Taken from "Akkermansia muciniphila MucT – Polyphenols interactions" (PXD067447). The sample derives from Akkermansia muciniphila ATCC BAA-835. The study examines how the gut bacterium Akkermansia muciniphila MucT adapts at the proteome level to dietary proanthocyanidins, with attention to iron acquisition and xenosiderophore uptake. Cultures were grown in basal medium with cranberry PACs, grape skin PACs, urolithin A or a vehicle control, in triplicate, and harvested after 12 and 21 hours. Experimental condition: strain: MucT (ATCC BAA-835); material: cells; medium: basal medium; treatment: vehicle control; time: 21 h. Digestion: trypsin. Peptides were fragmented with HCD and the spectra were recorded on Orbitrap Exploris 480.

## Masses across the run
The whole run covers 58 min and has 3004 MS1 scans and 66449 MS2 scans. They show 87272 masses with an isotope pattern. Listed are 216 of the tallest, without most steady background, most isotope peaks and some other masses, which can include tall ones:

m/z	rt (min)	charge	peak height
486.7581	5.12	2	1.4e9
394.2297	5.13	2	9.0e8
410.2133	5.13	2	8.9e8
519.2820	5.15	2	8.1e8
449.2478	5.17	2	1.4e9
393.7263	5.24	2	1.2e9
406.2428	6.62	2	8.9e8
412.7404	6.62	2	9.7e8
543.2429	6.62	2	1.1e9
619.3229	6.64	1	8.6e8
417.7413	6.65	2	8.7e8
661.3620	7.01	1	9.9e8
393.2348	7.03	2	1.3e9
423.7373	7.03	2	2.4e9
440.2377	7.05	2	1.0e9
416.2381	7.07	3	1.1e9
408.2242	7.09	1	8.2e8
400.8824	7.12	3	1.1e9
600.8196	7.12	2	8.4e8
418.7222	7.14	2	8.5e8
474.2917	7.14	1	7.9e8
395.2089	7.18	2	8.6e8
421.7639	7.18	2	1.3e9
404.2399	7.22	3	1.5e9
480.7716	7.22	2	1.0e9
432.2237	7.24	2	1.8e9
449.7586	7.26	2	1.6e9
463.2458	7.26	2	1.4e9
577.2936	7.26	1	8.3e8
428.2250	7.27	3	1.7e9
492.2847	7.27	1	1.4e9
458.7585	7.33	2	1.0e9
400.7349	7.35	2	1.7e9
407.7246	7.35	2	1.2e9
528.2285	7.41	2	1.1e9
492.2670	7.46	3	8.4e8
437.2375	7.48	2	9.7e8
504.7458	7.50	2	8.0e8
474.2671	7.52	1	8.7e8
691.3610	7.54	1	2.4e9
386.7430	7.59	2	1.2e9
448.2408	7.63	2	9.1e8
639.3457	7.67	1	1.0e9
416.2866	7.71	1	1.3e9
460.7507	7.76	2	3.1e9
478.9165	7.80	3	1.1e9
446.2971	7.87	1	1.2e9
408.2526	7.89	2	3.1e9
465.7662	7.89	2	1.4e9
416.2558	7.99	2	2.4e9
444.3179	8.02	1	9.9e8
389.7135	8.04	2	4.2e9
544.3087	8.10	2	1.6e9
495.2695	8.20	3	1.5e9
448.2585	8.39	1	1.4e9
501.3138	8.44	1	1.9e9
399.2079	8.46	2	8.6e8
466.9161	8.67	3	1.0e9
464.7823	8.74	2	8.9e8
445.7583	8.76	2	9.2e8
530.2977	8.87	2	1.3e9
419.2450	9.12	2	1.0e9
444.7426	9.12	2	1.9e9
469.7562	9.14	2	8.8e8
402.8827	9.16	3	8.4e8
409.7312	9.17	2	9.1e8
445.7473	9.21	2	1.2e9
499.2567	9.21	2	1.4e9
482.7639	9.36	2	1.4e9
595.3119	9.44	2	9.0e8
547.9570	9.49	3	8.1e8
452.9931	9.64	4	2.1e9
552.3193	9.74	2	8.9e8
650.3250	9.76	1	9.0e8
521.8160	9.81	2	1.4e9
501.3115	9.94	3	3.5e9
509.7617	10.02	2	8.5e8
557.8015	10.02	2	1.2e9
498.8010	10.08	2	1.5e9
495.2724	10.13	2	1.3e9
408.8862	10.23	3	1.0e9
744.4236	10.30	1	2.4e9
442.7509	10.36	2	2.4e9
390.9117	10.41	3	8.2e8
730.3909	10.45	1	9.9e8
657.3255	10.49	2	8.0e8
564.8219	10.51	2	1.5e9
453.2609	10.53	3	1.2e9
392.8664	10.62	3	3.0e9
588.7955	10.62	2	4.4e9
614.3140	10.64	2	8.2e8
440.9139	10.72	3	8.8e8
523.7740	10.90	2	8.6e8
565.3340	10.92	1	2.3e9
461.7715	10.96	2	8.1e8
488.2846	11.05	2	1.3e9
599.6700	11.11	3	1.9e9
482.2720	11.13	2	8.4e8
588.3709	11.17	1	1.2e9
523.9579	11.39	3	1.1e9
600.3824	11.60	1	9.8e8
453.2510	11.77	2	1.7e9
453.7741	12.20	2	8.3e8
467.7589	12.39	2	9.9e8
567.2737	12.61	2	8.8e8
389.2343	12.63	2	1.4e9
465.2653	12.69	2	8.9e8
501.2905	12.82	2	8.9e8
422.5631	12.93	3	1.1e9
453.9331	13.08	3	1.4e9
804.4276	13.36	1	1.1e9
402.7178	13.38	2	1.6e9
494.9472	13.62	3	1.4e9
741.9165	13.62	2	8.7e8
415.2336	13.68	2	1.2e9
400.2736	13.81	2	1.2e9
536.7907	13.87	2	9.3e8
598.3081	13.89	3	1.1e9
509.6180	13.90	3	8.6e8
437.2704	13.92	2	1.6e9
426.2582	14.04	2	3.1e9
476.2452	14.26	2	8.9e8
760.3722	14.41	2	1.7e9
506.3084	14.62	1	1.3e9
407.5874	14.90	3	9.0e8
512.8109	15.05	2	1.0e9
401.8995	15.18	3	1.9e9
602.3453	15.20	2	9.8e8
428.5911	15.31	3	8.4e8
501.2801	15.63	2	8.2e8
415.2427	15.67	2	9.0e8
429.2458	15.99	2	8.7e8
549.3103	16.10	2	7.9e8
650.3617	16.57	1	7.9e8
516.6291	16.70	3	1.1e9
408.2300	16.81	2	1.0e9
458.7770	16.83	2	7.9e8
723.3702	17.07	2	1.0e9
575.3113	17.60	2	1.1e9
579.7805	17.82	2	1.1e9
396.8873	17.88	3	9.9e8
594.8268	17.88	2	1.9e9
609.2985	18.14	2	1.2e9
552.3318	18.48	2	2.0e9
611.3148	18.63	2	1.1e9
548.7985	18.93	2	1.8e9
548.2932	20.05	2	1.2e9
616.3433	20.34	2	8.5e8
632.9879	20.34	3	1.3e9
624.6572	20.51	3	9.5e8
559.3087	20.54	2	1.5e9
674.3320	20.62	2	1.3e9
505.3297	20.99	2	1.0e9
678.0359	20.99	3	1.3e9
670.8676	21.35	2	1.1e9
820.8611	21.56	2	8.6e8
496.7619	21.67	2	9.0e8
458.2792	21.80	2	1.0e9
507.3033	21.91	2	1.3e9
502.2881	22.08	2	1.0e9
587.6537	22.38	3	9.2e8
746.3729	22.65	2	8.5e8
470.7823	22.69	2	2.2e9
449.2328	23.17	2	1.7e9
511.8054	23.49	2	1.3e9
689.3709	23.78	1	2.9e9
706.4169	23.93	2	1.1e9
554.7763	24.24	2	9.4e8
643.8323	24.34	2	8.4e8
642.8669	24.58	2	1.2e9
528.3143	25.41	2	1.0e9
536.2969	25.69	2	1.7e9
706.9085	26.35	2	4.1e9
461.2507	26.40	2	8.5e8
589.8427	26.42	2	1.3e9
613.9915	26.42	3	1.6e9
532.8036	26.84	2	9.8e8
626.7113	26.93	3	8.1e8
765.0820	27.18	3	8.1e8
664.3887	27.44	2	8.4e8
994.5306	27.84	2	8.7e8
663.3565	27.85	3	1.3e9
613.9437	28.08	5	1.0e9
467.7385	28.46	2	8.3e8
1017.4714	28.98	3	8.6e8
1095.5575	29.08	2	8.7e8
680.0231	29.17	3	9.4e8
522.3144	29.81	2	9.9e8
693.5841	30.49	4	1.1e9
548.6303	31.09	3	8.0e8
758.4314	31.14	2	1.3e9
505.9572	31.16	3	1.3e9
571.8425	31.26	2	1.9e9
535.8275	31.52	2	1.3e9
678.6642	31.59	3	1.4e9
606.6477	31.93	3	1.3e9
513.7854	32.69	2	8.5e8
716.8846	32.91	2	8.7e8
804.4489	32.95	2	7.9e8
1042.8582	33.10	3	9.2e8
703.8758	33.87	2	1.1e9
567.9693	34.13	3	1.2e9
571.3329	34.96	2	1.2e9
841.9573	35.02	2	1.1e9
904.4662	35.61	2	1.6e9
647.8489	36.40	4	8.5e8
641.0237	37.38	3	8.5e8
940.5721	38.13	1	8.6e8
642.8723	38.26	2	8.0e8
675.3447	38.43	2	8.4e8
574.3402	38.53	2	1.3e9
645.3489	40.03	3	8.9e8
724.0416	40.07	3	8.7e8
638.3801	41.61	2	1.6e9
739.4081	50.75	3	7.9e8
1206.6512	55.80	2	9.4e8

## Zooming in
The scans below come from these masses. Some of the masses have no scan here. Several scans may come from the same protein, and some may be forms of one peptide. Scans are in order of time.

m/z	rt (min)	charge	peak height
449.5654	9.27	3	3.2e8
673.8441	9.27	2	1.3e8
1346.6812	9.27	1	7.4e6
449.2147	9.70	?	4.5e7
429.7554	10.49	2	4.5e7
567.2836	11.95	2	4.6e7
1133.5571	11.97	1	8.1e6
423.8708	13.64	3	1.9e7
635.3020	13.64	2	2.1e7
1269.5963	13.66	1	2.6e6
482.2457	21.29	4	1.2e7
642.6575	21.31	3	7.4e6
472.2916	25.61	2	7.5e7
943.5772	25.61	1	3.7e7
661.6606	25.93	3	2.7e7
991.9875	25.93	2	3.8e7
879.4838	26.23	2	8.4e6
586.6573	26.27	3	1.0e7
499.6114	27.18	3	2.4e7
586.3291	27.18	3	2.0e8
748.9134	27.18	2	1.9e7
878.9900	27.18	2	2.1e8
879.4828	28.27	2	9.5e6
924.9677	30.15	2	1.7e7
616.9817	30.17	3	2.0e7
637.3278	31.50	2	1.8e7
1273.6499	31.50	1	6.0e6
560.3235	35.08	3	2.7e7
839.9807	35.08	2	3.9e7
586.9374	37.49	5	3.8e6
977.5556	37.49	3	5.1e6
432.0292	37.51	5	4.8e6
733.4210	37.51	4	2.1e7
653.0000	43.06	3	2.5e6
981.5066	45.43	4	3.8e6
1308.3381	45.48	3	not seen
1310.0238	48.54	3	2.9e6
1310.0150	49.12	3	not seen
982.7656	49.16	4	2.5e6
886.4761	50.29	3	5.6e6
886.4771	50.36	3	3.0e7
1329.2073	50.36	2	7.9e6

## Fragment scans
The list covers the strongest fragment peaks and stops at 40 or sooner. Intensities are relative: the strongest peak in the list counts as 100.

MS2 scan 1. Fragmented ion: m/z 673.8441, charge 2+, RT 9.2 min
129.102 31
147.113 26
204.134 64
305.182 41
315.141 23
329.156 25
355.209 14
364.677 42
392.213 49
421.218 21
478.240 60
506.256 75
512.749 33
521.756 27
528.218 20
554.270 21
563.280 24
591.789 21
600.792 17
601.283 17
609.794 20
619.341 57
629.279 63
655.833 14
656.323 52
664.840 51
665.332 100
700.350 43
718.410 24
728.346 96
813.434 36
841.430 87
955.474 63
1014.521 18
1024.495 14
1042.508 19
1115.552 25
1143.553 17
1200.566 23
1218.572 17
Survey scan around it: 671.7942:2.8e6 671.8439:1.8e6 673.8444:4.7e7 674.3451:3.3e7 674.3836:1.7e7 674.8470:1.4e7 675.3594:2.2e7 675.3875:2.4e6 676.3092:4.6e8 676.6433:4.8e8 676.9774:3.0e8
Ions assigned: y1-18 = 129.102, y1 = 147.113, y2 = 204.134, y3 = 305.182, b3 = 329.156, b6^2+ = 364.677, y4 = 392.213, b7^2+ = 421.218, b8^2+ = 478.240, y5 = 506.256, b9-18^2+ = 512.749, b9^2+ = 521.756, b10-18^2+ = 563.280, b11-18^2+ = 591.789, b11^2+ = 600.792, a5 = 601.283, y6 = 619.341, b5 = 629.279, precursor-18^2+ = 664.840, precursor-17^2+ = 665.332, a6 = 700.350, y7 = 718.410, b6 = 728.346, a7 = 813.434, b7 = 841.430, b8 = 955.474, b9-18 = 1024.495, b9 = 1042.508, y10-18 = 1115.552, b10 = 1143.553, b11 = 1200.566
ID: GRDYHVINSTGK
Chance of being right: 99%
Source protein: Sulfatase (Amuc_0121, B2ULS2)

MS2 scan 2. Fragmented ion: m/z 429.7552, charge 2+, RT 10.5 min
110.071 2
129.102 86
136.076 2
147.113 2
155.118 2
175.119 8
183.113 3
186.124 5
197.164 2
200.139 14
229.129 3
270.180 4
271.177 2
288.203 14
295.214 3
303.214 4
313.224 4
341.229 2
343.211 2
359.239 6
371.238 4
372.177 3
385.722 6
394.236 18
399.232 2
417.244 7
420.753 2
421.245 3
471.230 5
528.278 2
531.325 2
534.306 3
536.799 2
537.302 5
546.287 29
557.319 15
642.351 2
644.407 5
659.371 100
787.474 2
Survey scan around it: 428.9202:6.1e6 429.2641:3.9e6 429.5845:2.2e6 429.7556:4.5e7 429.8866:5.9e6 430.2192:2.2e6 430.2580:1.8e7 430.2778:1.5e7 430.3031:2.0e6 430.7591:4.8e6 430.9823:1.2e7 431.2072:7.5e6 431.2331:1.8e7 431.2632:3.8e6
Ions assigned: y1 = 175.119, b2-17 = 183.113, b2 = 200.139, y2-17 = 271.177, y2 = 288.203, b3-18 = 295.214, b3 = 313.224, int LEE = 372.177, y6-17^2+ = 385.722, y6^2+ = 394.236, y3-18 = 399.232, y3 = 417.244, precursor-18^2+ = 420.753, precursor-17^2+ = 421.245, y4-18 = 528.278, y4 = 546.287, y5-17 = 642.351, y5 = 659.371
ID: AKLEEIR
Chance of being right: 99%
Source protein: Sulfatase (Amuc_0121, B2ULS2)

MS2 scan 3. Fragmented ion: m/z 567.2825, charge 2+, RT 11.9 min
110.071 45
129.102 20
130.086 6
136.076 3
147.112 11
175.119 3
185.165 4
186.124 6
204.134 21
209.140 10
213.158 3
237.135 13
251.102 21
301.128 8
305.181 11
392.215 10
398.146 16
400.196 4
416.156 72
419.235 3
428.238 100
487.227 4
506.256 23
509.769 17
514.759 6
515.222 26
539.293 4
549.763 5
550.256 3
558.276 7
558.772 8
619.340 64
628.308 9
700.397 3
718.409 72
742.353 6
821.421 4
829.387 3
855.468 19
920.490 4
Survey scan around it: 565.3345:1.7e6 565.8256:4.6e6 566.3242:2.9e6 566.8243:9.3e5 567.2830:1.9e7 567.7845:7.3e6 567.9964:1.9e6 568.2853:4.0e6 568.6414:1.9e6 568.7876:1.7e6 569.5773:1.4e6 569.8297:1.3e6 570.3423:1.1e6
Compared with scan 1, this peptide measures about 213.12 Da lighter. Shared peaks include scan 1's y1, y2, y3, y4, y5, y6 and y7. Shifted by that mass: scan 1's b5 to 416.156 (b3 here), b6 to 515.222 (b4 here), b7 to 628.308 (b5 here), b8 to 742.353 (b6 here), b9 to 829.387 (b7 here).
Ions assigned: immonium H = 110.071, y1-18 = 129.102, y1-17 = 130.086, immonium Y = 136.076, y1 = 147.112, int VI-28 = 185.165, y2-18 = 186.124, y2 = 204.134, int HV-28 = 209.140, int VI = 213.158, int HV = 237.135, a2 = 251.102, int YH = 301.128, y3 = 305.181, y4 = 392.215, b3-18 = 398.146, int YHV = 400.196, b3 = 416.156, y8-18^2+ = 419.235, y8^2+ = 428.238, a4 = 487.227, y5 = 506.256, y9^2+ = 509.769, b4 = 515.222, precursor-18^2+ = 558.276, precursor-17^2+ = 558.772, y6 = 619.340, b5 = 628.308, y7-18 = 700.397, y7 = 718.409, b6 = 742.353, b7 = 829.387, y8 = 855.468
ID: DYHVINSTGK
Chance of being right: 99%
Source protein: Sulfatase (Amuc_0121, B2ULS2)

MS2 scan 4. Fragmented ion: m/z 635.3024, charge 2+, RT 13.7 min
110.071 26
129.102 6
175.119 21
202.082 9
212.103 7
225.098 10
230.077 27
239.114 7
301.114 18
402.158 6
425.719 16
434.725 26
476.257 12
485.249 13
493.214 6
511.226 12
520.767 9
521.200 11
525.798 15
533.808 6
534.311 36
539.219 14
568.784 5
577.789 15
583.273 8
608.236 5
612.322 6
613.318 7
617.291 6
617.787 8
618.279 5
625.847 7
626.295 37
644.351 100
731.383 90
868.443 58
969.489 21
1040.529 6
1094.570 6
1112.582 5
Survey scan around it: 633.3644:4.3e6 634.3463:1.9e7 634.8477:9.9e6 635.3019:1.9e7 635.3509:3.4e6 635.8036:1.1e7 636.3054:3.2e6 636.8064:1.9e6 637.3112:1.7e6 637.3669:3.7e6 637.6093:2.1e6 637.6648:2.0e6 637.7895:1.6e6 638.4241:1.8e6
Ions assigned: immonium H = 110.071, y1 = 175.119, a2 = 202.082, int HS = 225.098, b2 = 230.077, int TH = 239.114, b3 = 301.114, b4 = 402.158, y8-18^2+ = 425.719, y8^2+ = 434.725, y4 = 476.257, y9^2+ = 485.249, a5 = 511.226, y10^2+ = 520.767, b5 = 539.219, y11-18^2+ = 568.784, y11^2+ = 577.789, b6-18 = 608.236, precursor-18^2+ = 626.295, y6 = 644.351, y7 = 731.383, y8 = 868.443, y9 = 969.489, y10 = 1040.529
ID: DNATHSPAGPFR
Chance of being right: 99%
Source protein: Sulfatase (Amuc_0121, B2ULS2)

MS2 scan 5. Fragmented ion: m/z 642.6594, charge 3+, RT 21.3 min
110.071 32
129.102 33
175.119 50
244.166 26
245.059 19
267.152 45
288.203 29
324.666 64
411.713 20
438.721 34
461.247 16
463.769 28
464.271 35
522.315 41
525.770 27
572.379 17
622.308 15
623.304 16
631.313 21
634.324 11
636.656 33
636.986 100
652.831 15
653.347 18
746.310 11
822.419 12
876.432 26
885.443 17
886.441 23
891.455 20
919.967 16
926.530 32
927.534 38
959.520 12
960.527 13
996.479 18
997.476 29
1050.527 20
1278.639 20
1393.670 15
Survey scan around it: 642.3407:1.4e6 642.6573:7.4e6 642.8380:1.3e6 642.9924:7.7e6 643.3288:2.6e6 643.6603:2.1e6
Ions assigned: immonium H = 110.071, y1 = 175.119, y4^2+ = 267.152, y5^2+ = 324.666, b8^2+ = 411.713, y7^2+ = 438.721, b9^2+ = 461.247, b10^2+ = 525.770, b6 = 622.308, b12-17^2+ = 631.313, precursor-18^3+ = 636.656, precursor-17^3+ = 636.986, y11^2+ = 652.831, b8 = 822.419, y7 = 876.432, y16-17^2+ = 886.441, b10 = 1050.527, b12 = 1278.639, b13 = 1393.670
ID: HGVRGDVTVELDDCVRR
Chance of being right: 90%
Source protein: Sulfatase (Amuc_0121, B2ULS2)

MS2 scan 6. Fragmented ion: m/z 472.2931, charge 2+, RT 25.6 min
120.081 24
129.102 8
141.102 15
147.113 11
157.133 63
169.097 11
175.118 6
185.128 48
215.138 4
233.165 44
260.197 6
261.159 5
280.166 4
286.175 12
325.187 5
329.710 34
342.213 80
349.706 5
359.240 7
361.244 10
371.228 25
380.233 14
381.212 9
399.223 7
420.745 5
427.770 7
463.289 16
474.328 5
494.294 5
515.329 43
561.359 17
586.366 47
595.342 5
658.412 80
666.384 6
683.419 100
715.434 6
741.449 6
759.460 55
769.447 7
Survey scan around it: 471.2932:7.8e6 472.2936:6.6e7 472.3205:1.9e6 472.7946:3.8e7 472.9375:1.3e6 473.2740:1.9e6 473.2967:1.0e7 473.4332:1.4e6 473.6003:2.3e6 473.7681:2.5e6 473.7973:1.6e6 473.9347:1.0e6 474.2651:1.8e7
Ions assigned: immonium F = 120.081, int PA-28 = 141.102, int AI-28 = 157.133, int PA = 169.097, y1 = 175.118, int AI = 185.128, a2 = 233.165, b2 = 261.159, int PAGV = 325.187, y7^2+ = 342.213, y3 = 359.240, y5 = 515.329, y6 = 586.366, y7 = 683.419
ID: FIPAGVAIR
Chance of being right: 90%
Source protein: Sulfatase (Amuc_0121, B2ULS2)

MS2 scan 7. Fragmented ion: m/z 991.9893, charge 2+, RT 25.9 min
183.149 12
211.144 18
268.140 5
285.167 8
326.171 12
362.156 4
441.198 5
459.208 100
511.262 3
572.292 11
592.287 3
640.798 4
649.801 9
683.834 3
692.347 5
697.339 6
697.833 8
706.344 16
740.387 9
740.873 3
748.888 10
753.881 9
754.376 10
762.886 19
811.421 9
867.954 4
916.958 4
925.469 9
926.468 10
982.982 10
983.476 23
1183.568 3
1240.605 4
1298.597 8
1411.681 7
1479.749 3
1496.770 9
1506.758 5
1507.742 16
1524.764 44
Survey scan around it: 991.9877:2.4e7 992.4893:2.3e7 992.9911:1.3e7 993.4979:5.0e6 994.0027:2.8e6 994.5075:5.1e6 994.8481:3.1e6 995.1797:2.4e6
Ions assigned: int LP-28 = 183.149, int LP = 211.144, b2-17 = 268.140, b2 = 285.167, int PLD = 326.171, y3 = 362.156, y4-18 = 441.198, y4 = 459.208, b4 = 511.262, y5 = 572.292, b10^2+ = 592.287, b11-18^2+ = 640.798, b11^2+ = 649.801, b12-18^2+ = 697.339, b12-17^2+ = 697.833, b12^2+ = 706.344, b13-18^2+ = 753.881, b13-17^2+ = 754.376, b13^2+ = 762.886, b15^2+ = 867.954, b16-17^2+ = 916.958, b16^2+ = 925.469, b8 = 926.468, precursor-18^2+ = 982.982, precursor-17^2+ = 983.476, b10 = 1183.568, b11 = 1298.597, b12 = 1411.681, a13 = 1496.770, b13-18 = 1506.758, b13-17 = 1507.742, b13 = 1524.764
ID: QRPETKADQEDLLPLDD
Chance of being right: 99%
Source protein: Sulfatase (Amuc_0121, B2ULS2)

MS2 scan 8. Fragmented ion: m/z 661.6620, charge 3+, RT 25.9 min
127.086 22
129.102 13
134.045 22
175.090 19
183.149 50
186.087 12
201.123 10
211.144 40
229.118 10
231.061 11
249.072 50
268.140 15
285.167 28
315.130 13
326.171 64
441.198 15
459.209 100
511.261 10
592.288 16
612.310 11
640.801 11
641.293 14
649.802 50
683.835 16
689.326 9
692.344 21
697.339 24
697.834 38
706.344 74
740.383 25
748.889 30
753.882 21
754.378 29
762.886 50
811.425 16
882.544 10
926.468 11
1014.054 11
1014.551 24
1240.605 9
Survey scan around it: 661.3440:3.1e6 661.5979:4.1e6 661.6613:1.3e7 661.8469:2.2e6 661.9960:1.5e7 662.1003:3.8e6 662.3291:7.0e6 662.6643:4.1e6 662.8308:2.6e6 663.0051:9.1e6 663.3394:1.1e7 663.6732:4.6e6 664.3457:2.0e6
Same neutral mass as scan 7, at another charge and at about the same time. Shared peaks include scan 7's b2, b4, b8, b10^2+, b11^2+, b12^2+, b13^2+ and y4.
Ions assigned: y1 = 134.045, int LP-28 = 183.149, int DL-28 = 201.123, int LP = 211.144, int DL = 229.118, y2-18 = 231.061, y2 = 249.072, b2-17 = 268.140, b2 = 285.167, int ADQ = 315.130, int PLD = 326.171, y4-18 = 441.198, y4 = 459.209, b4 = 511.261, b10^2+ = 592.288, b5 = 612.310, b11-18^2+ = 640.801, b11-17^2+ = 641.293, b11^2+ = 649.802, b12-18^2+ = 697.339, b12-17^2+ = 697.834, b12^2+ = 706.344, b13-18^2+ = 753.882, b13-17^2+ = 754.378, b13^2+ = 762.886, b8 = 926.468
ID: QRPETKADQEDLLPLDD
Chance of being right: 99%
Source protein: Sulfatase (Amuc_0121, B2ULS2)

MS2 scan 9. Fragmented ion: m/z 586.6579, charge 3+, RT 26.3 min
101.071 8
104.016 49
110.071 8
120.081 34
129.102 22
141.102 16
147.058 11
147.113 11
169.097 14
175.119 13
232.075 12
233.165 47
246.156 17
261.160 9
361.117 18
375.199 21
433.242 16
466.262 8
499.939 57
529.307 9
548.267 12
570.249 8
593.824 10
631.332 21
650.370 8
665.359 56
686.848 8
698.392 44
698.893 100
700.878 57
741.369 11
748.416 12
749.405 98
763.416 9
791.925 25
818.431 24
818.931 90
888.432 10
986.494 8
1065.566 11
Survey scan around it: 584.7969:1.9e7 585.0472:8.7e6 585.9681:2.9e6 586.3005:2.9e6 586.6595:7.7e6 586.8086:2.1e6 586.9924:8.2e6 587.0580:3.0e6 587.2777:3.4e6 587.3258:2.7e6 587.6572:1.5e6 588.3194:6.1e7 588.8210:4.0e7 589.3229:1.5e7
Ions assigned: immonium F = 120.081, y1-18 = 129.102, y1 = 147.113, a2 = 233.165, b2 = 261.160, y5 = 433.242, y16^3+ = 499.939, y6 = 548.267, y14^2+ = 665.359, y15^2+ = 700.878, y16^2+ = 749.405
ID: FIPAGVAIRDGIN(deam)GASAK
Chance of being right: 90%
Source protein: Sulfatase (Amuc_0121, B2ULS2)

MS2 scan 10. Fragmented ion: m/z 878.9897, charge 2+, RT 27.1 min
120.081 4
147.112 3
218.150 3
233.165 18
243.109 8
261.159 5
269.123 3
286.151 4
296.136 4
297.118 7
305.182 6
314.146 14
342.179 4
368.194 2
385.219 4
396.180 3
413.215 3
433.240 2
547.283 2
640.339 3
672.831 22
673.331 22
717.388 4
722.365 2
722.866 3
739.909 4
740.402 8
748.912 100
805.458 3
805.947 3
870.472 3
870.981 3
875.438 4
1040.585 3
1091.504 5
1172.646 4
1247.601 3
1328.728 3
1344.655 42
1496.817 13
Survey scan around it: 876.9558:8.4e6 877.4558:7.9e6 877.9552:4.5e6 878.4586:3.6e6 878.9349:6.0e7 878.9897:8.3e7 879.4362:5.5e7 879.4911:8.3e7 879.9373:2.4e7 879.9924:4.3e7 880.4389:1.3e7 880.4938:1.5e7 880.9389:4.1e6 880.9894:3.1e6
Relative to scan 9, the neutral mass is about 0.99 Da lighter. Shared peaks include scan 9's b2, y1 and y5. Moved by the same mass, divided by the ion's charge: that scan's y6 to 547.283, y16^2+ to 748.912.
Ions assigned: immonium F = 120.081, y1 = 147.112, y2 = 218.150, a2 = 233.165, b2 = 261.159, y3 = 305.182, int GING = 342.179, int IRD = 385.219, y5 = 433.240, y6 = 547.283, y8 = 717.388, y16-18^2+ = 739.909, y16-17^2+ = 740.402, y16^2+ = 748.912, y17^2+ = 805.458, precursor-17^2+ = 870.472, precursor-17^2+ isotope = 870.981, b10 = 1040.585, y12 = 1172.646, y14 = 1328.728, y16 = 1496.817
ID: FIPAGVAIRDGINGASAK
Chance of being right: 99%
Source protein: Sulfatase (Amuc_0121, B2ULS2)
Probable second peptide in the scan: ANGAVPGVTDFSHTLDR (2+), giving b3 = 243.109, b4 = 314.146, b5 = 413.215, y7 = 875.438, y9 = 1091.504, y11 = 1247.601, y12 = 1344.655

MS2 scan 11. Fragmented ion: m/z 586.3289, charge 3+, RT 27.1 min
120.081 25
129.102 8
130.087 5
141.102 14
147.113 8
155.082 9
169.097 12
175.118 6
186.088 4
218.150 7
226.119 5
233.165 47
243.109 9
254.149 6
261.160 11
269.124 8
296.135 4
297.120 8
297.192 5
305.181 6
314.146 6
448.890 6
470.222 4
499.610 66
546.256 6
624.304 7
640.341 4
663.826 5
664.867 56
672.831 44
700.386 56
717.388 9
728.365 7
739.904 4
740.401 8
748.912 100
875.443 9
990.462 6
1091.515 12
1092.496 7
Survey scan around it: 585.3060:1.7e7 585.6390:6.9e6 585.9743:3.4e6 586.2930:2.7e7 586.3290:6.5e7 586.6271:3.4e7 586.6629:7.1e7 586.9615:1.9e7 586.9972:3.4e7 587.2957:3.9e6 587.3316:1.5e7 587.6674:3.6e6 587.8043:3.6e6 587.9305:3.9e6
Same neutral mass as scan 10, at another charge and at about the same time. The peaks in common include that scan's b2, y1, y2, y3, y8 and y16^2+.
Ions assigned: immonium F = 120.081, y1-18 = 129.102, y1-17 = 130.087, int PA-28 = 141.102, y1 = 147.113, int PA = 169.097, y2 = 218.150, int PAG = 226.119, a2 = 233.165, b2 = 261.160, y3 = 305.181, y16^3+ = 499.610, y14^2+ = 664.867, y15^2+ = 700.386, y8 = 717.388, y16-18^2+ = 739.904, y16-17^2+ = 740.401, y16^2+ = 748.912
ID: FIPAGVAIRDGINGASAK
Chance of being right: 90%
Source protein: Sulfatase (Amuc_0121, B2ULS2)
Probable second peptide in the scan: ANGAVPGVTDFSHTLDR (3+), giving y1 = 175.118, b2 = 186.088, b3 = 243.109, b4 = 314.146, y6 = 728.365, y7 = 875.443, y8 = 990.462, y9 = 1091.515

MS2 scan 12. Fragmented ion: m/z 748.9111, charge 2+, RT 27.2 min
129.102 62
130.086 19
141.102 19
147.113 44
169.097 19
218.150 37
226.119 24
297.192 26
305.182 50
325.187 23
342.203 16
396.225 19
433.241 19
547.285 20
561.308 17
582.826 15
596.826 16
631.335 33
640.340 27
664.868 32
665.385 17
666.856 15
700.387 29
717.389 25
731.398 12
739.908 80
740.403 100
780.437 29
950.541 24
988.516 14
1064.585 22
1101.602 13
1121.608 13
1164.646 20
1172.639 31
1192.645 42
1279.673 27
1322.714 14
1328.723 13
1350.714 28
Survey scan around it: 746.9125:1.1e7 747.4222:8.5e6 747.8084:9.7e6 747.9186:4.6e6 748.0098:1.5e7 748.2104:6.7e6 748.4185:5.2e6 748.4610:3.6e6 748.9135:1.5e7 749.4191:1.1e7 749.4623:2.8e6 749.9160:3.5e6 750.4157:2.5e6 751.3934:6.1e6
Compared with scan 10, this peptide measures about 260.16 Da lighter. The two peak together, so the shorter may have broken off the longer in the ion source. Recurring here: scan 10's y1, y2, y3, y5, y6, y8, y12 and y14. Shifted by that mass: that scan's b10 to 780.437 (b8 here).
Ions assigned: y1-18 = 129.102, y1-17 = 130.086, a2 = 141.102, y1 = 147.113, b2 = 169.097, y2 = 218.150, b3 = 226.119, a4 = 297.192, y3 = 305.182, b4 = 325.187, b5 = 396.225, y5 = 433.241, y6 = 547.285, b12^2+ = 561.308, b13^2+ = 596.826, b14-18^2+ = 631.335, b14^2+ = 640.340, y14^2+ = 664.868, b15-18^2+ = 666.856, y15^2+ = 700.387, y8 = 717.389, precursor-18^2+ = 739.908, precursor-17^2+ = 740.403, b8 = 780.437, b10 = 950.541, y10 = 988.516, b11 = 1064.585, y11 = 1101.602, b12 = 1121.608, a13 = 1164.646, y12 = 1172.639, b13 = 1192.645, b14 = 1279.673, a15 = 1322.714, y14 = 1328.723, b15 = 1350.714
ID: PAGVAIRDGINGASAK
Chance of being right: 99%
Source protein: Sulfatase (Amuc_0121, B2ULS2)

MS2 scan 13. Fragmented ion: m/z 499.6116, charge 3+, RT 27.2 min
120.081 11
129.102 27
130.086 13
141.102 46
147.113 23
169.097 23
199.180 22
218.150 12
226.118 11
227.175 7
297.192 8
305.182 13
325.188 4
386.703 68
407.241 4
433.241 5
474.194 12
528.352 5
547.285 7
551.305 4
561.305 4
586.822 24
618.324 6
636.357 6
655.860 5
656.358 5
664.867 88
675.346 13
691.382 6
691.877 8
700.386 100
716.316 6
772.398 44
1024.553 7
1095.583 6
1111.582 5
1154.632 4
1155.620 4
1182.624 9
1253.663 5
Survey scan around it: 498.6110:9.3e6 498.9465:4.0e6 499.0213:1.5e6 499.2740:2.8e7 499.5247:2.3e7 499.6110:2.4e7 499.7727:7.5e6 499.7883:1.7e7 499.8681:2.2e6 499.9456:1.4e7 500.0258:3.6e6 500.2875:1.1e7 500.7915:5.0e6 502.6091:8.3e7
The same neutral mass as scan 12, at another charge and at about the same time. Shared peaks include that scan's b12^2+, y1, y2, y3, y5, y6, y14^2+ and y15^2+.
Ions assigned: y1-18 = 129.102, y1-17 = 130.086, a2 = 141.102, y1 = 147.113, b2 = 169.097, y2 = 218.150, b3 = 226.118, a4 = 297.192, y3 = 305.182, b4 = 325.188, y5 = 433.241, y6 = 547.285, y11^2+ = 551.305, b12^2+ = 561.305, y12^2+ = 586.822, y13^2+ = 636.357, y14-18^2+ = 655.860, y14-17^2+ = 656.358, y14^2+ = 664.867, y15-18^2+ = 691.382, y15-17^2+ = 691.877, y15^2+ = 700.386, y12-18 = 1154.632, y12-17 = 1155.620
ID: PAGVAIRDGINGASAK
Chance of being right: 99%
Source protein: Sulfatase (Amuc_0121, B2ULS2)

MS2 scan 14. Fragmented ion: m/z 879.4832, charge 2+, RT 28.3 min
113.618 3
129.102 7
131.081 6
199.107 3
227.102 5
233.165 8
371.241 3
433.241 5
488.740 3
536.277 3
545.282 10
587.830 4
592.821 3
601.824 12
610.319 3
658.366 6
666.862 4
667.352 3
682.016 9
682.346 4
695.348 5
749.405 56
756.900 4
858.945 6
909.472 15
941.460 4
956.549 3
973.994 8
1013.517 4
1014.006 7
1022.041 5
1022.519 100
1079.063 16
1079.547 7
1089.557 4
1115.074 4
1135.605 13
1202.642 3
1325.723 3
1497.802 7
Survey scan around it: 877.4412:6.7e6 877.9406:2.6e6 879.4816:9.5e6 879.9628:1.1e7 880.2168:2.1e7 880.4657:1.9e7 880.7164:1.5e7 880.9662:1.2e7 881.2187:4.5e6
Ions assigned: y1-18 = 129.102, a2 = 233.165, y5 = 433.241, y16^2+ = 749.405, b13 = 1325.723, y16 = 1497.802
ID: FIPAGVAIRDGIN(deam)GASAK
Chance of being right: 30%
Source protein: Sulfatase (Amuc_0121, B2ULS2), if the peptide is right

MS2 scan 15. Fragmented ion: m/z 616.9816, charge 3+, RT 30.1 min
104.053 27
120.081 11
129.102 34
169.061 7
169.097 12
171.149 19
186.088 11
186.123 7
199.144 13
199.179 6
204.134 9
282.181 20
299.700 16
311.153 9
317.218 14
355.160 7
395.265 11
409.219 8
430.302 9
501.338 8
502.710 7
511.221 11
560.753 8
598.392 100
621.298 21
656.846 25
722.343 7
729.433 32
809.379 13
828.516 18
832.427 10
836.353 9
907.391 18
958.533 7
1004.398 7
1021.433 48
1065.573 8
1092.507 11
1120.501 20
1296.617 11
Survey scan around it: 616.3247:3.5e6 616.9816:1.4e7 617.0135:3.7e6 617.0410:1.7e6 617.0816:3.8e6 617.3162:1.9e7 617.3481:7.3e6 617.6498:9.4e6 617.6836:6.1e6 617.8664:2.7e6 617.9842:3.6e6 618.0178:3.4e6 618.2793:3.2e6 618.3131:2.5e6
Ions assigned: immonium M = 104.053, immonium F = 120.081, y1-18 = 129.102, b2-17 = 169.061, int PA = 169.097, b2 = 186.088, y2-18 = 186.123, y2 = 204.134, int PAL = 282.181, y6^2+ = 299.700, y3 = 317.218, int PALL = 395.265, y4 = 430.302, y5 = 501.338, b9-17^2+ = 502.710, b9^2+ = 511.221, b10^2+ = 560.753, y6 = 598.392, y7 = 729.433, y15^2+ = 832.427, b8 = 907.391, b9-17 = 1004.398, b9 = 1021.433, a10 = 1092.507, b10 = 1120.501
ID: ANSFRDSENVMPALLGK
Chance of being right: 99%
Source protein: Sulfatase (Amuc_0121, B2ULS2)
Probable second peptide in the scan: VVLLKPSFGVSTPDAYR (3+), giving b2 = 199.144, y3 = 409.219, y5 = 621.298, y6 = 722.343, y7 = 809.379, y12 = 1296.617

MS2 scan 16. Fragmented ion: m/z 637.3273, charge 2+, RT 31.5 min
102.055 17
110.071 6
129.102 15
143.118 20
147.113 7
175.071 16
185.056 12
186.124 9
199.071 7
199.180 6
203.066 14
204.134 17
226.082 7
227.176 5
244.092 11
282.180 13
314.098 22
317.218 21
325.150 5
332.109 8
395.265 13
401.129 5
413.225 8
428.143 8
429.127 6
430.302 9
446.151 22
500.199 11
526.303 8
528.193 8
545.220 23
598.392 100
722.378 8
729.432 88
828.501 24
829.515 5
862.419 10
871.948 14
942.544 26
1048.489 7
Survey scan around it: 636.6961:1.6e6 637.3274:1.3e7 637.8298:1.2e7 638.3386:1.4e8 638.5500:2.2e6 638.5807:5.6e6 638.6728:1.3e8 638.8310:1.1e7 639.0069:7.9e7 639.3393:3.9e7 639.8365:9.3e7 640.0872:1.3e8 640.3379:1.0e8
Compared with scan 15, the neutral mass is about 575.28 Da lighter. The peaks in common include that scan's y2, y3, y4, y6 and y7. Moved by the same mass: scan 15's b8 to 332.109 (b3 here), b9 to 446.151 (b4 here), b10 to 545.220 (b5 here).
Ions assigned: immonium E = 102.055, y1-18 = 129.102, y1 = 147.113, a2 = 175.071, b2-18 = 185.056, y2-18 = 186.124, int LL-28 = 199.180, b2 = 203.066, y2 = 204.134, int EN-18 = 226.082, int LL = 227.176, int EN = 244.092, int PAL = 282.180, b3-18 = 314.098, y3 = 317.218, b3 = 332.109, int PALL = 395.265, b4-18 = 428.143, b4-17 = 429.127, y4 = 430.302, b4 = 446.151, b5-17 = 528.193, b5 = 545.220, y6 = 598.392, y7 = 729.432, y8 = 828.501, y9 = 942.544
ID: DSENVMPALLGK
Chance of being right: 99%
Source protein: Sulfatase (Amuc_0121, B2ULS2)

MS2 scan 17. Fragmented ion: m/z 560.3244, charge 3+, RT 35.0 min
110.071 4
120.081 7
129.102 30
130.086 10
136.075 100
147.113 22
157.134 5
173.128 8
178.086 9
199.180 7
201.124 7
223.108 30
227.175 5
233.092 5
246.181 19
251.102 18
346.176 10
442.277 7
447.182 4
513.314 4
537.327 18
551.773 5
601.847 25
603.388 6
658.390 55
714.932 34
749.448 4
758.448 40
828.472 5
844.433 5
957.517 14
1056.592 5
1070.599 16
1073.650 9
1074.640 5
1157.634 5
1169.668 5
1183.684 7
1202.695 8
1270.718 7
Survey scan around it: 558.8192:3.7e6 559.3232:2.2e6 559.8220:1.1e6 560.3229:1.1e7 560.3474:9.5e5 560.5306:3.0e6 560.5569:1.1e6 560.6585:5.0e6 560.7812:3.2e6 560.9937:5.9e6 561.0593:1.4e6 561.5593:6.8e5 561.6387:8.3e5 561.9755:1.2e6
Ions assigned: immonium F = 120.081, y1-18 = 129.102, y1-17 = 130.086, immonium Y = 136.075, y1 = 147.113, int SI-28 = 173.128, int IL-28 = 199.180, int SI = 201.124, a2 = 223.108, int IL = 227.175, b2-18 = 233.092, y2 = 246.181, b2 = 251.102, b3-18 = 346.176, y10^2+ = 537.327, y11^2+ = 601.847, y5 = 603.388, y12^2+ = 658.390, y13^2+ = 714.932, y14-18^2+ = 749.448, y14^2+ = 758.448, y10 = 1073.650, y11 = 1202.695
ID: YSILEGGSRIPFIVK
Chance of being right: 99%
Source protein: Sulfatase (Amuc_0121, B2ULS2)

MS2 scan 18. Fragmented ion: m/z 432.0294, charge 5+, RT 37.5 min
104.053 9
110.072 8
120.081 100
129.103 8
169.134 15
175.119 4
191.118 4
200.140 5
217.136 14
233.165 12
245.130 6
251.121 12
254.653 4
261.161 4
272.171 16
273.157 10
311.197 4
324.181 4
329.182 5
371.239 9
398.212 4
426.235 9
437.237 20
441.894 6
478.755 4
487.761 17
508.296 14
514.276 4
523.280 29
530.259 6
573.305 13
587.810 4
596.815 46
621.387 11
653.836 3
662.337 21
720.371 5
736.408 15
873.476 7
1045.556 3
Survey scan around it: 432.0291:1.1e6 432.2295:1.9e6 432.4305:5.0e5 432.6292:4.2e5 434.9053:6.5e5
Ions assigned: immonium M = 104.053, immonium H = 110.072, immonium F = 120.081, y1 = 175.119, b2 = 200.140, int FL-28 = 233.165, int PF = 245.130, y4^2+ = 254.653, int FL = 261.161, y2 = 272.171, y5^2+ = 311.197, b3 = 329.182, y3 = 371.239, y10^3+ = 398.212, b4 = 426.235, y7^2+ = 437.237, y11^3+ = 441.894, y8-18^2+ = 478.755, y8^2+ = 487.761, y4 = 508.296, y9-18^2+ = 514.276, y9^2+ = 523.280, b5 = 573.305, y10-18^2+ = 587.810, y10^2+ = 596.815, y5 = 621.387, y11^2+ = 662.337, b6 = 720.371, y6 = 736.408, y7 = 873.476, y9 = 1045.556
ID: AKEPFFLMFATHDIHVPR
Chance of being right: 99%
Source protein: Sulfatase (Amuc_0121, B2ULS2)

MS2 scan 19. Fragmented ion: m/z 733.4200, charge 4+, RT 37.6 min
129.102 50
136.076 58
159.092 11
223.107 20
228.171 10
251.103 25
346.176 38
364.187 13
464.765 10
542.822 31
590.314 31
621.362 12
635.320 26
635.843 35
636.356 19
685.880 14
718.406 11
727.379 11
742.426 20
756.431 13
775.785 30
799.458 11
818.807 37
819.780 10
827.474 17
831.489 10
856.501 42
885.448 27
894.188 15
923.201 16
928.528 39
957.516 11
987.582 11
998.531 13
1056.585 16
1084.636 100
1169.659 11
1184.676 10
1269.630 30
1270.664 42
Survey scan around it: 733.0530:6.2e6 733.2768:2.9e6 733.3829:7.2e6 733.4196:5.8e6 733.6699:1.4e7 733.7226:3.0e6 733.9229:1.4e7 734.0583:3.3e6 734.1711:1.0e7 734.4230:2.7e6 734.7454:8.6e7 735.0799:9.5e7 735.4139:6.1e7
Ions assigned: y1-18 = 129.102, immonium Y = 136.076, y3-18^2+ = 159.092, a2 = 223.107, int VK = 228.171, b2 = 251.103, b3-18 = 346.176, b3 = 364.187, y11^2+ = 542.822, y6 = 590.314, y7 = 718.406, y22^3+ = 775.785, y23^3+ = 818.807, y8 = 831.489, y24^3+ = 856.501, y25^3+ = 894.188, y26^3+ = 923.201, y10 = 987.582, y11 = 1084.636
ID: YSILEGGSRIPFIVKWPGVIKPGTTSK
Chance of being right: 90%
Source protein: Sulfatase (Amuc_0121, B2ULS2)

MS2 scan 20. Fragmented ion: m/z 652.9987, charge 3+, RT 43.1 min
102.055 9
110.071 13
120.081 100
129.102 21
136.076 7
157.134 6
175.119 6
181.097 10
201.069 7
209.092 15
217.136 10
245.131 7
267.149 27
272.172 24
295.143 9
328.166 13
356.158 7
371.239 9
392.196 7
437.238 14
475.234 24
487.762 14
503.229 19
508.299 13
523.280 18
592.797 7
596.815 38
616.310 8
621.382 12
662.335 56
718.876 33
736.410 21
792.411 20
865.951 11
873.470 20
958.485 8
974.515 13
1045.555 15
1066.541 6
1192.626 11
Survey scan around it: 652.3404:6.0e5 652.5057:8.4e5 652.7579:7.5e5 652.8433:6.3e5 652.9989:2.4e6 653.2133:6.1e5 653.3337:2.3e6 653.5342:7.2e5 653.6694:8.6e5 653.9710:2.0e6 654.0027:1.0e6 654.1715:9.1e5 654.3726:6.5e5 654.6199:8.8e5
Relative to scan 18, the neutral mass is about 199.14 Da lighter. The peaks in common include scan 18's y6, y7, y7^2+, y8^2+, y9, y9^2+, y10^2+ and y11^2+.
Ions assigned: a1 = 102.055, immonium H = 110.071, immonium F = 120.081, y1 = 175.119, b2-18 = 209.092, int LM-28 = 217.136, int LM = 245.131, int FF-28 = 267.149, y2 = 272.172, int FF = 295.143, b3-18 = 356.158, y3 = 371.239, int PFF = 392.196, y7^2+ = 437.238, y8^2+ = 487.762, b4-18 = 503.229, y4 = 508.299, y9^2+ = 523.280, y10^2+ = 596.815, b5-18 = 616.310, y5 = 621.382, y11^2+ = 662.335, y12^2+ = 718.876, y6 = 736.410, y13^2+ = 792.411, y14^2+ = 865.951, y7 = 873.470, y8 = 974.515, y9 = 1045.555, y10 = 1192.626
ID: EPFFLMFATHDIHVPR
Chance of being right: 99%
Source protein: Sulfatase (Amuc_0121, B2ULS2)

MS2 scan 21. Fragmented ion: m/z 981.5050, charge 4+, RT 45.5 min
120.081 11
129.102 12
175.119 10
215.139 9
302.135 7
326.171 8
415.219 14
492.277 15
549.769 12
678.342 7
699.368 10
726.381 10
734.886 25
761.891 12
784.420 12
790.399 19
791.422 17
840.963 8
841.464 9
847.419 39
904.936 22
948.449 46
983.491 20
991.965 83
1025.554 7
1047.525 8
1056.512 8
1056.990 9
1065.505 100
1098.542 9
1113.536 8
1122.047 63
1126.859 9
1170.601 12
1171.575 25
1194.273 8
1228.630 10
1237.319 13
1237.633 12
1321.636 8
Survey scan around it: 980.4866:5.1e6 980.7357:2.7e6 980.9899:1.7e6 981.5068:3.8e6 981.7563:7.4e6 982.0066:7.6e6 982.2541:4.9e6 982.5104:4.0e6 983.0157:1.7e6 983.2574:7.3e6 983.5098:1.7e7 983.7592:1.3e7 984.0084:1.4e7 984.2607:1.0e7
Ions assigned: immonium F = 120.081, y1 = 175.119, b2 = 215.139, int TEA = 302.135, b3-18 = 326.171, b4 = 415.219, y9^2+ = 549.769, b13^2+ = 699.368, b14^2+ = 734.886, y13^2+ = 761.891, b7 = 784.420, y14^2+ = 790.399, b15^2+ = 791.422, b16^2+ = 840.963, b16^2+ isotope = 841.464, y15^2+ = 847.419, y16^2+ = 904.936, y17^2+ = 948.449, y18^2+ = 991.965, b10 = 1025.554, y19-17^2+ = 1056.990, y19^2+ = 1065.505, y9 = 1098.542, y20-17^2+ = 1113.536, y20^2+ = 1122.047, y21^2+ = 1171.575
ID: ITEALQQAGLEKDALVIFSSDNGPVLDDGYRDFAVR
Chance of being right: 99%
Source protein: Sulfatase (Amuc_0121, B2ULS2)

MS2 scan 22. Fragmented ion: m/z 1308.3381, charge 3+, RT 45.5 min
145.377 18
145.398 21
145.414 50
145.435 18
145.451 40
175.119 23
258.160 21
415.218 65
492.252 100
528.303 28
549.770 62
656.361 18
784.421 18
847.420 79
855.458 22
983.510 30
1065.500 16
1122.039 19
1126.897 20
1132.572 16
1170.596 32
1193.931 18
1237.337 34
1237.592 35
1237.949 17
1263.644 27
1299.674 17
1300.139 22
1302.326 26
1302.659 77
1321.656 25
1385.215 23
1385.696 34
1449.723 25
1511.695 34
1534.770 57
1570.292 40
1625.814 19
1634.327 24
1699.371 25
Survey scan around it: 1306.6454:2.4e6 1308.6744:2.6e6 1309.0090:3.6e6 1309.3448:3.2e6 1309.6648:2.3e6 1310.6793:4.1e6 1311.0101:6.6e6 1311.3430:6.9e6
The same neutral mass as scan 21, at another charge and at about the same time. Recurring here: that scan's b4, b7, y1, y9^2+, y15^2+, y19^2+ and y20^2+.
Ions assigned: y1 = 175.119, b4 = 415.218, y8^2+ = 492.252, b5 = 528.303, y9^2+ = 549.770, b6 = 656.361, b7 = 784.421, y15^2+ = 847.420, b8 = 855.458, y8 = 983.510, y19^2+ = 1065.500, y20^2+ = 1122.039, y23^2+ = 1263.644, precursor-18^3+ = 1302.326, precursor-17^3+ = 1302.659, y26^2+ = 1449.723, y28^2+ = 1534.770, y29^2+ = 1570.292, y30-17^2+ = 1625.814, y30^2+ = 1634.327
ID: ITEALQQAGLEKDALVIFSSDNGPVLDDGYRDFAVR
Chance of being right: 90%
Source protein: Sulfatase (Amuc_0121, B2ULS2)

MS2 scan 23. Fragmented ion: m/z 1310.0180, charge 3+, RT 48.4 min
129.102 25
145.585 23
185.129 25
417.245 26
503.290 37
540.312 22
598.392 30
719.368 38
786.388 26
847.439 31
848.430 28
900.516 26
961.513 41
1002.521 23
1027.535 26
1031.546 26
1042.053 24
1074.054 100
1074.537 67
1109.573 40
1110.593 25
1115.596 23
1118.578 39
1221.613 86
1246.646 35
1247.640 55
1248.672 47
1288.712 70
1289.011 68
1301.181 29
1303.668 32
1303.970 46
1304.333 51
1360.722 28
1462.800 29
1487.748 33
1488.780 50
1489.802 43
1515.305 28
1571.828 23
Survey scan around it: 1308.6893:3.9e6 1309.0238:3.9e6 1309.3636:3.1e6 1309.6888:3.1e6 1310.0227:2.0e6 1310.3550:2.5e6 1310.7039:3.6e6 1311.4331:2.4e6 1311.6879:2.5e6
Ions assigned: y1-18 = 129.102, b2 = 185.129, b5 = 540.312, y6 = 598.392, b7 = 786.388, b10 = 1027.535, y20-64^2+ = 1042.053, y20^2+ = 1074.054, y21^2+ = 1109.573, precursor-17^3+ = 1304.333, y29^2+ = 1515.305, y30^2+ = 1571.828
ID: ALLNQMDLGASLEQLLAPGKANSFRDSENVM(ox)PALLGK
Chance of being right: 60%
Source protein: Sulfatase (Amuc_0121, B2ULS2), if the peptide is right
Probable second peptide in the scan: FLELLGNLAADLKPYGDTSALAAQK (2+), giving y4 = 417.245, b4 = 503.290, y12 = 1221.613, y14 = 1462.800

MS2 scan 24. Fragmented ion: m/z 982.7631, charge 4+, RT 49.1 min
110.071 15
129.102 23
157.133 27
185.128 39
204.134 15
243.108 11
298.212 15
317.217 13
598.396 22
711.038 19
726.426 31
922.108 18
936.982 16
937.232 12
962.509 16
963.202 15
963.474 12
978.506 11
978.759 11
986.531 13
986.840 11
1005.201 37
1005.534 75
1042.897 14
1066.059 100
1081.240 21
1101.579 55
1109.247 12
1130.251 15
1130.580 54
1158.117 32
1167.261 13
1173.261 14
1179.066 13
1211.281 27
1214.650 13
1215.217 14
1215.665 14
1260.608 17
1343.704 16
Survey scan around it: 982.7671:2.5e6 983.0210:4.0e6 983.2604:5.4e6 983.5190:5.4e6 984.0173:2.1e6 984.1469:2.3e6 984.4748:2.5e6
Relative to scan 15, the neutral mass is about 2079.10 Da heavier. Shared peaks include scan 15's y2, y3 and y6.
Ions assigned: y1-18 = 129.102, a2 = 157.133, b2 = 185.128, y2 = 204.134, int NQ = 243.108, b3 = 298.212, y3 = 317.217, y6 = 598.396, y20^3+ = 711.038, y27^3+ = 962.509, precursor-17^4+ = 978.506, precursor-17^4+ isotope = 978.759, y29^3+ = 1005.201, y29^3+ isotope = 1005.534, y30^3+ = 1042.897, y20^2+ = 1066.059, y31^3+ = 1081.240, y21^2+ = 1101.579, y32^3+ = 1130.251, y32^3+ isotope = 1130.580, y22^2+ = 1158.117, y23^2+ = 1214.650
ID: ALLNQM(ox)DLGASLEQLLAPGKANSFRDSENVMPALLGK
Chance of being right: 90%
Source protein: Sulfatase (Amuc_0121, B2ULS2)

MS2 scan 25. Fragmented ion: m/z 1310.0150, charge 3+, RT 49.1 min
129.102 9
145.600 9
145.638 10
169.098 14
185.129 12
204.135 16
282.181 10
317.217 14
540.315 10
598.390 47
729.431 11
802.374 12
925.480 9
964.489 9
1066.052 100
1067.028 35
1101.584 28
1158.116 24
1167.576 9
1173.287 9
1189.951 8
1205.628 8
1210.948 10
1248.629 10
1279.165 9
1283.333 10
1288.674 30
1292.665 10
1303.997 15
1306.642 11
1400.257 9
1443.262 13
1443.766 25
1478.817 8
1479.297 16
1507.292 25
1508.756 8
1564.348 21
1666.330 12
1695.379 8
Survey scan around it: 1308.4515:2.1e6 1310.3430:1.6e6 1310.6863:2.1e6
The same neutral mass as scan 24, at another charge and at about the same time. Shared peaks include that scan's b2, y2, y3, y6, y20^2+, y21^2+ and y22^2+.
Ions assigned: y1-18 = 129.102, int AP = 169.098, b2 = 185.129, y2 = 204.135, int LAP = 282.181, y3 = 317.217, b5 = 540.315, y6 = 598.390, y7 = 729.431, b7 = 802.374, y20^2+ = 1066.052, y21^2+ = 1101.584, y22^2+ = 1158.116, y34^3+ = 1210.948, precursor-64^3+ = 1288.674, precursor-18^3+ = 1303.997, y27^2+ = 1443.262, y27^2+ isotope = 1443.766, y29^2+ = 1507.292
ID: ALLNQM(ox)DLGASLEQLLAPGKANSFRDSENVMPALLGK
Chance of being right: 90%
Source protein: Sulfatase (Amuc_0121, B2ULS2)

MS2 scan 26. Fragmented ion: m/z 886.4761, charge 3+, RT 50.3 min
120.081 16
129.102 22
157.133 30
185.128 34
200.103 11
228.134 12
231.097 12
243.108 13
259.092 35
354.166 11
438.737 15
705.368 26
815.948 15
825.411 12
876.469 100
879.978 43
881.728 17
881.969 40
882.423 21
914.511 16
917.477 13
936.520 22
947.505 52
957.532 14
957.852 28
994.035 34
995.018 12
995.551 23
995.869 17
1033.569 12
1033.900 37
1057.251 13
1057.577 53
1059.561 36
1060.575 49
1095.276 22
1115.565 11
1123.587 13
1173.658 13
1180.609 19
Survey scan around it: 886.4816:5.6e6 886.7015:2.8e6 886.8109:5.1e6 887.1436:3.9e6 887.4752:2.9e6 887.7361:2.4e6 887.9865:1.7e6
Ions assigned: immonium F = 120.081, a2 = 157.133, b2 = 185.128, int LN = 228.134, int NQ = 243.108, y8^2+ = 438.737, y6-17 = 705.368, y15^2+ = 815.948, y8 = 876.469, y17^2+ = 879.978, y18^2+ = 936.520, y9 = 947.505, y19^2+ = 994.035, y20^2+ = 1059.561, y21^2+ = 1123.587, y22^2+ = 1180.609
ID: ALLNQMDLGASLEQLLAPGKANSFR
Chance of being right: 99%
Source protein: Sulfatase (Amuc_0121, B2ULS2)

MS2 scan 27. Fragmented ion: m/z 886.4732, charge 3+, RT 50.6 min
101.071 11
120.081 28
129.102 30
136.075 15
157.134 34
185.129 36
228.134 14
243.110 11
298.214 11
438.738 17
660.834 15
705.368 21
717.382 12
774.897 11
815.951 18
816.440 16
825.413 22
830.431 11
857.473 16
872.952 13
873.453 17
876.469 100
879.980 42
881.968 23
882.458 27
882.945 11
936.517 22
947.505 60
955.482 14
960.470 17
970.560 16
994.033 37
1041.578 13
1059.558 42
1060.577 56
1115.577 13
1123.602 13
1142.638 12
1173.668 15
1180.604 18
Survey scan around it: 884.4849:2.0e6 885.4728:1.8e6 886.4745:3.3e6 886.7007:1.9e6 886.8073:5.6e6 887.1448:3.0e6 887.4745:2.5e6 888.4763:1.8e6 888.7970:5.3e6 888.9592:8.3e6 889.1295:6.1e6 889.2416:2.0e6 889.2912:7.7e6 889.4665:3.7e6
The same precursor as scan 26 and at about the same time. Recurring here: scan 26's y8^2+, y9, y15^2+, y17^2+, y18^2+, y19^2+, y20^2+ and y22^2+.
Ions assigned: immonium Q = 101.071, immonium F = 120.081, a2 = 157.134, b2 = 185.129, int LN = 228.134, int NQ = 243.110, b3 = 298.214, y8^2+ = 438.738, y6-17 = 705.368, y15^2+ = 815.951, y8 = 876.469, y17^2+ = 879.980, y18^2+ = 936.517, y9 = 947.505, y19^2+ = 994.033, y20^2+ = 1059.558, y11 = 1173.668, y22^2+ = 1180.604
ID: ALLNQMDLGASLEQLLAPGKANSFR
Chance of being right: 99%
Source protein: Sulfatase (Amuc_0121, B2ULS2)

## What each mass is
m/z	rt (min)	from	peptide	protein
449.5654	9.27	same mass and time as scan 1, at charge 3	GRDYHVINSTGK	Sulfatase (B2ULS2)
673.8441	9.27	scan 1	GRDYHVINSTGK	Sulfatase (B2ULS2)
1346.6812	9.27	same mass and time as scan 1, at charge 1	GRDYHVINSTGK	Sulfatase (B2ULS2)
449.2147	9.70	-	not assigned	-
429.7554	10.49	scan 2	AKLEEIR	Sulfatase (B2ULS2)
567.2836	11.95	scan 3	DYHVINSTGK	Sulfatase (B2ULS2)
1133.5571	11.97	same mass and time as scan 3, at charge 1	DYHVINSTGK	Sulfatase (B2ULS2)
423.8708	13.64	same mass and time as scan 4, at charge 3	DNATHSPAGPFR	Sulfatase (B2ULS2)
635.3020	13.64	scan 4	DNATHSPAGPFR	Sulfatase (B2ULS2)
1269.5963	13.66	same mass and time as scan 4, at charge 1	DNATHSPAGPFR	Sulfatase (B2ULS2)
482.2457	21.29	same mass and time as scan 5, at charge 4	HGVRGDVTVELDDCVRR	Sulfatase (B2ULS2)
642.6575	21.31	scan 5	HGVRGDVTVELDDCVRR	Sulfatase (B2ULS2)
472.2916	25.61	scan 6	FIPAGVAIR	Sulfatase (B2ULS2)
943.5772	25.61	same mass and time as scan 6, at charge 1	FIPAGVAIR	Sulfatase (B2ULS2)
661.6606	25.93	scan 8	QRPETKADQEDLLPLDD	Sulfatase (B2ULS2)
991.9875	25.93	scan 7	QRPETKADQEDLLPLDD	Sulfatase (B2ULS2)
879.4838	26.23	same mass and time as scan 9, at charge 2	FIPAGVAIRDGIN(deam)GASAK	Sulfatase (B2ULS2)
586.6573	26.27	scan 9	FIPAGVAIRDGIN(deam)GASAK	Sulfatase (B2ULS2)
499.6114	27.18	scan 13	PAGVAIRDGINGASAK	Sulfatase (B2ULS2)
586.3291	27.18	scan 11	FIPAGVAIRDGINGASAK	Sulfatase (B2ULS2)
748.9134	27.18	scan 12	PAGVAIRDGINGASAK	Sulfatase (B2ULS2)
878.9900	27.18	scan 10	FIPAGVAIRDGINGASAK	Sulfatase (B2ULS2)
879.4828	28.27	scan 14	FIPAGVAIRDGIN(deam)GASAK (only a guess)	Sulfatase (B2ULS2), if the peptide is right
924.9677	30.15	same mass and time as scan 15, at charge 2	ANSFRDSENVMPALLGK	Sulfatase (B2ULS2)
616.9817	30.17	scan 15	ANSFRDSENVMPALLGK	Sulfatase (B2ULS2)
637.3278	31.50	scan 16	DSENVMPALLGK	Sulfatase (B2ULS2)
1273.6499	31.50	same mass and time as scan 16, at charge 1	DSENVMPALLGK	Sulfatase (B2ULS2)
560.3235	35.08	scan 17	YSILEGGSRIPFIVK	Sulfatase (B2ULS2)
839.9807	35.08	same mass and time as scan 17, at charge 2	YSILEGGSRIPFIVK	Sulfatase (B2ULS2)
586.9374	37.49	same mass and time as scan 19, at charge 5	YSILEGGSRIPFIVKWPGVIKPGTTSK	Sulfatase (B2ULS2)
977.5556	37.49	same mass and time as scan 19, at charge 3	YSILEGGSRIPFIVKWPGVIKPGTTSK	Sulfatase (B2ULS2)
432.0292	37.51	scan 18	AKEPFFLMFATHDIHVPR	Sulfatase (B2ULS2)
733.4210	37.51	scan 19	YSILEGGSRIPFIVKWPGVIKPGTTSK	Sulfatase (B2ULS2)
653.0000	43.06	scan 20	EPFFLMFATHDIHVPR	Sulfatase (B2ULS2)
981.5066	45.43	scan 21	ITEALQQAGLEKDALVIFSSDNGPVLDDGYRDFAVR	Sulfatase (B2ULS2)
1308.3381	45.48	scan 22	ITEALQQAGLEKDALVIFSSDNGPVLDDGYRDFAVR	Sulfatase (B2ULS2)
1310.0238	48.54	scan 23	ALLNQMDLGASLEQLLAPGKANSFRDSENVM(ox)PALLGK (uncertain)	Sulfatase (B2ULS2), if the peptide is right
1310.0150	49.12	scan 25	ALLNQM(ox)DLGASLEQLLAPGKANSFRDSENVMPALLGK	Sulfatase (B2ULS2)
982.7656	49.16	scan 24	ALLNQM(ox)DLGASLEQLLAPGKANSFRDSENVMPALLGK	Sulfatase (B2ULS2)
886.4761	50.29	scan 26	ALLNQMDLGASLEQLLAPGKANSFR	Sulfatase (B2ULS2)
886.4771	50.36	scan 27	ALLNQMDLGASLEQLLAPGKANSFR	Sulfatase (B2ULS2)
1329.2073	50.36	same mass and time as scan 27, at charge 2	ALLNQMDLGASLEQLLAPGKANSFR	Sulfatase (B2ULS2)

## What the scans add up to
- Scans 1, 2, 3, 4, 5, 6, 7, 8, 9, 10, 11, 12, 13, 15, 16, 17, 18, 19, 20, 21, 22, 24, 25, 26 and 27: 18 peptides of Sulfatase (Amuc_0121, B2ULS2). These scans cover residues 264-281, 293-357, 361-424, 428-439, 450-467 and 503-526 of its 526 residues. Scans 14 and 23 may belong here too.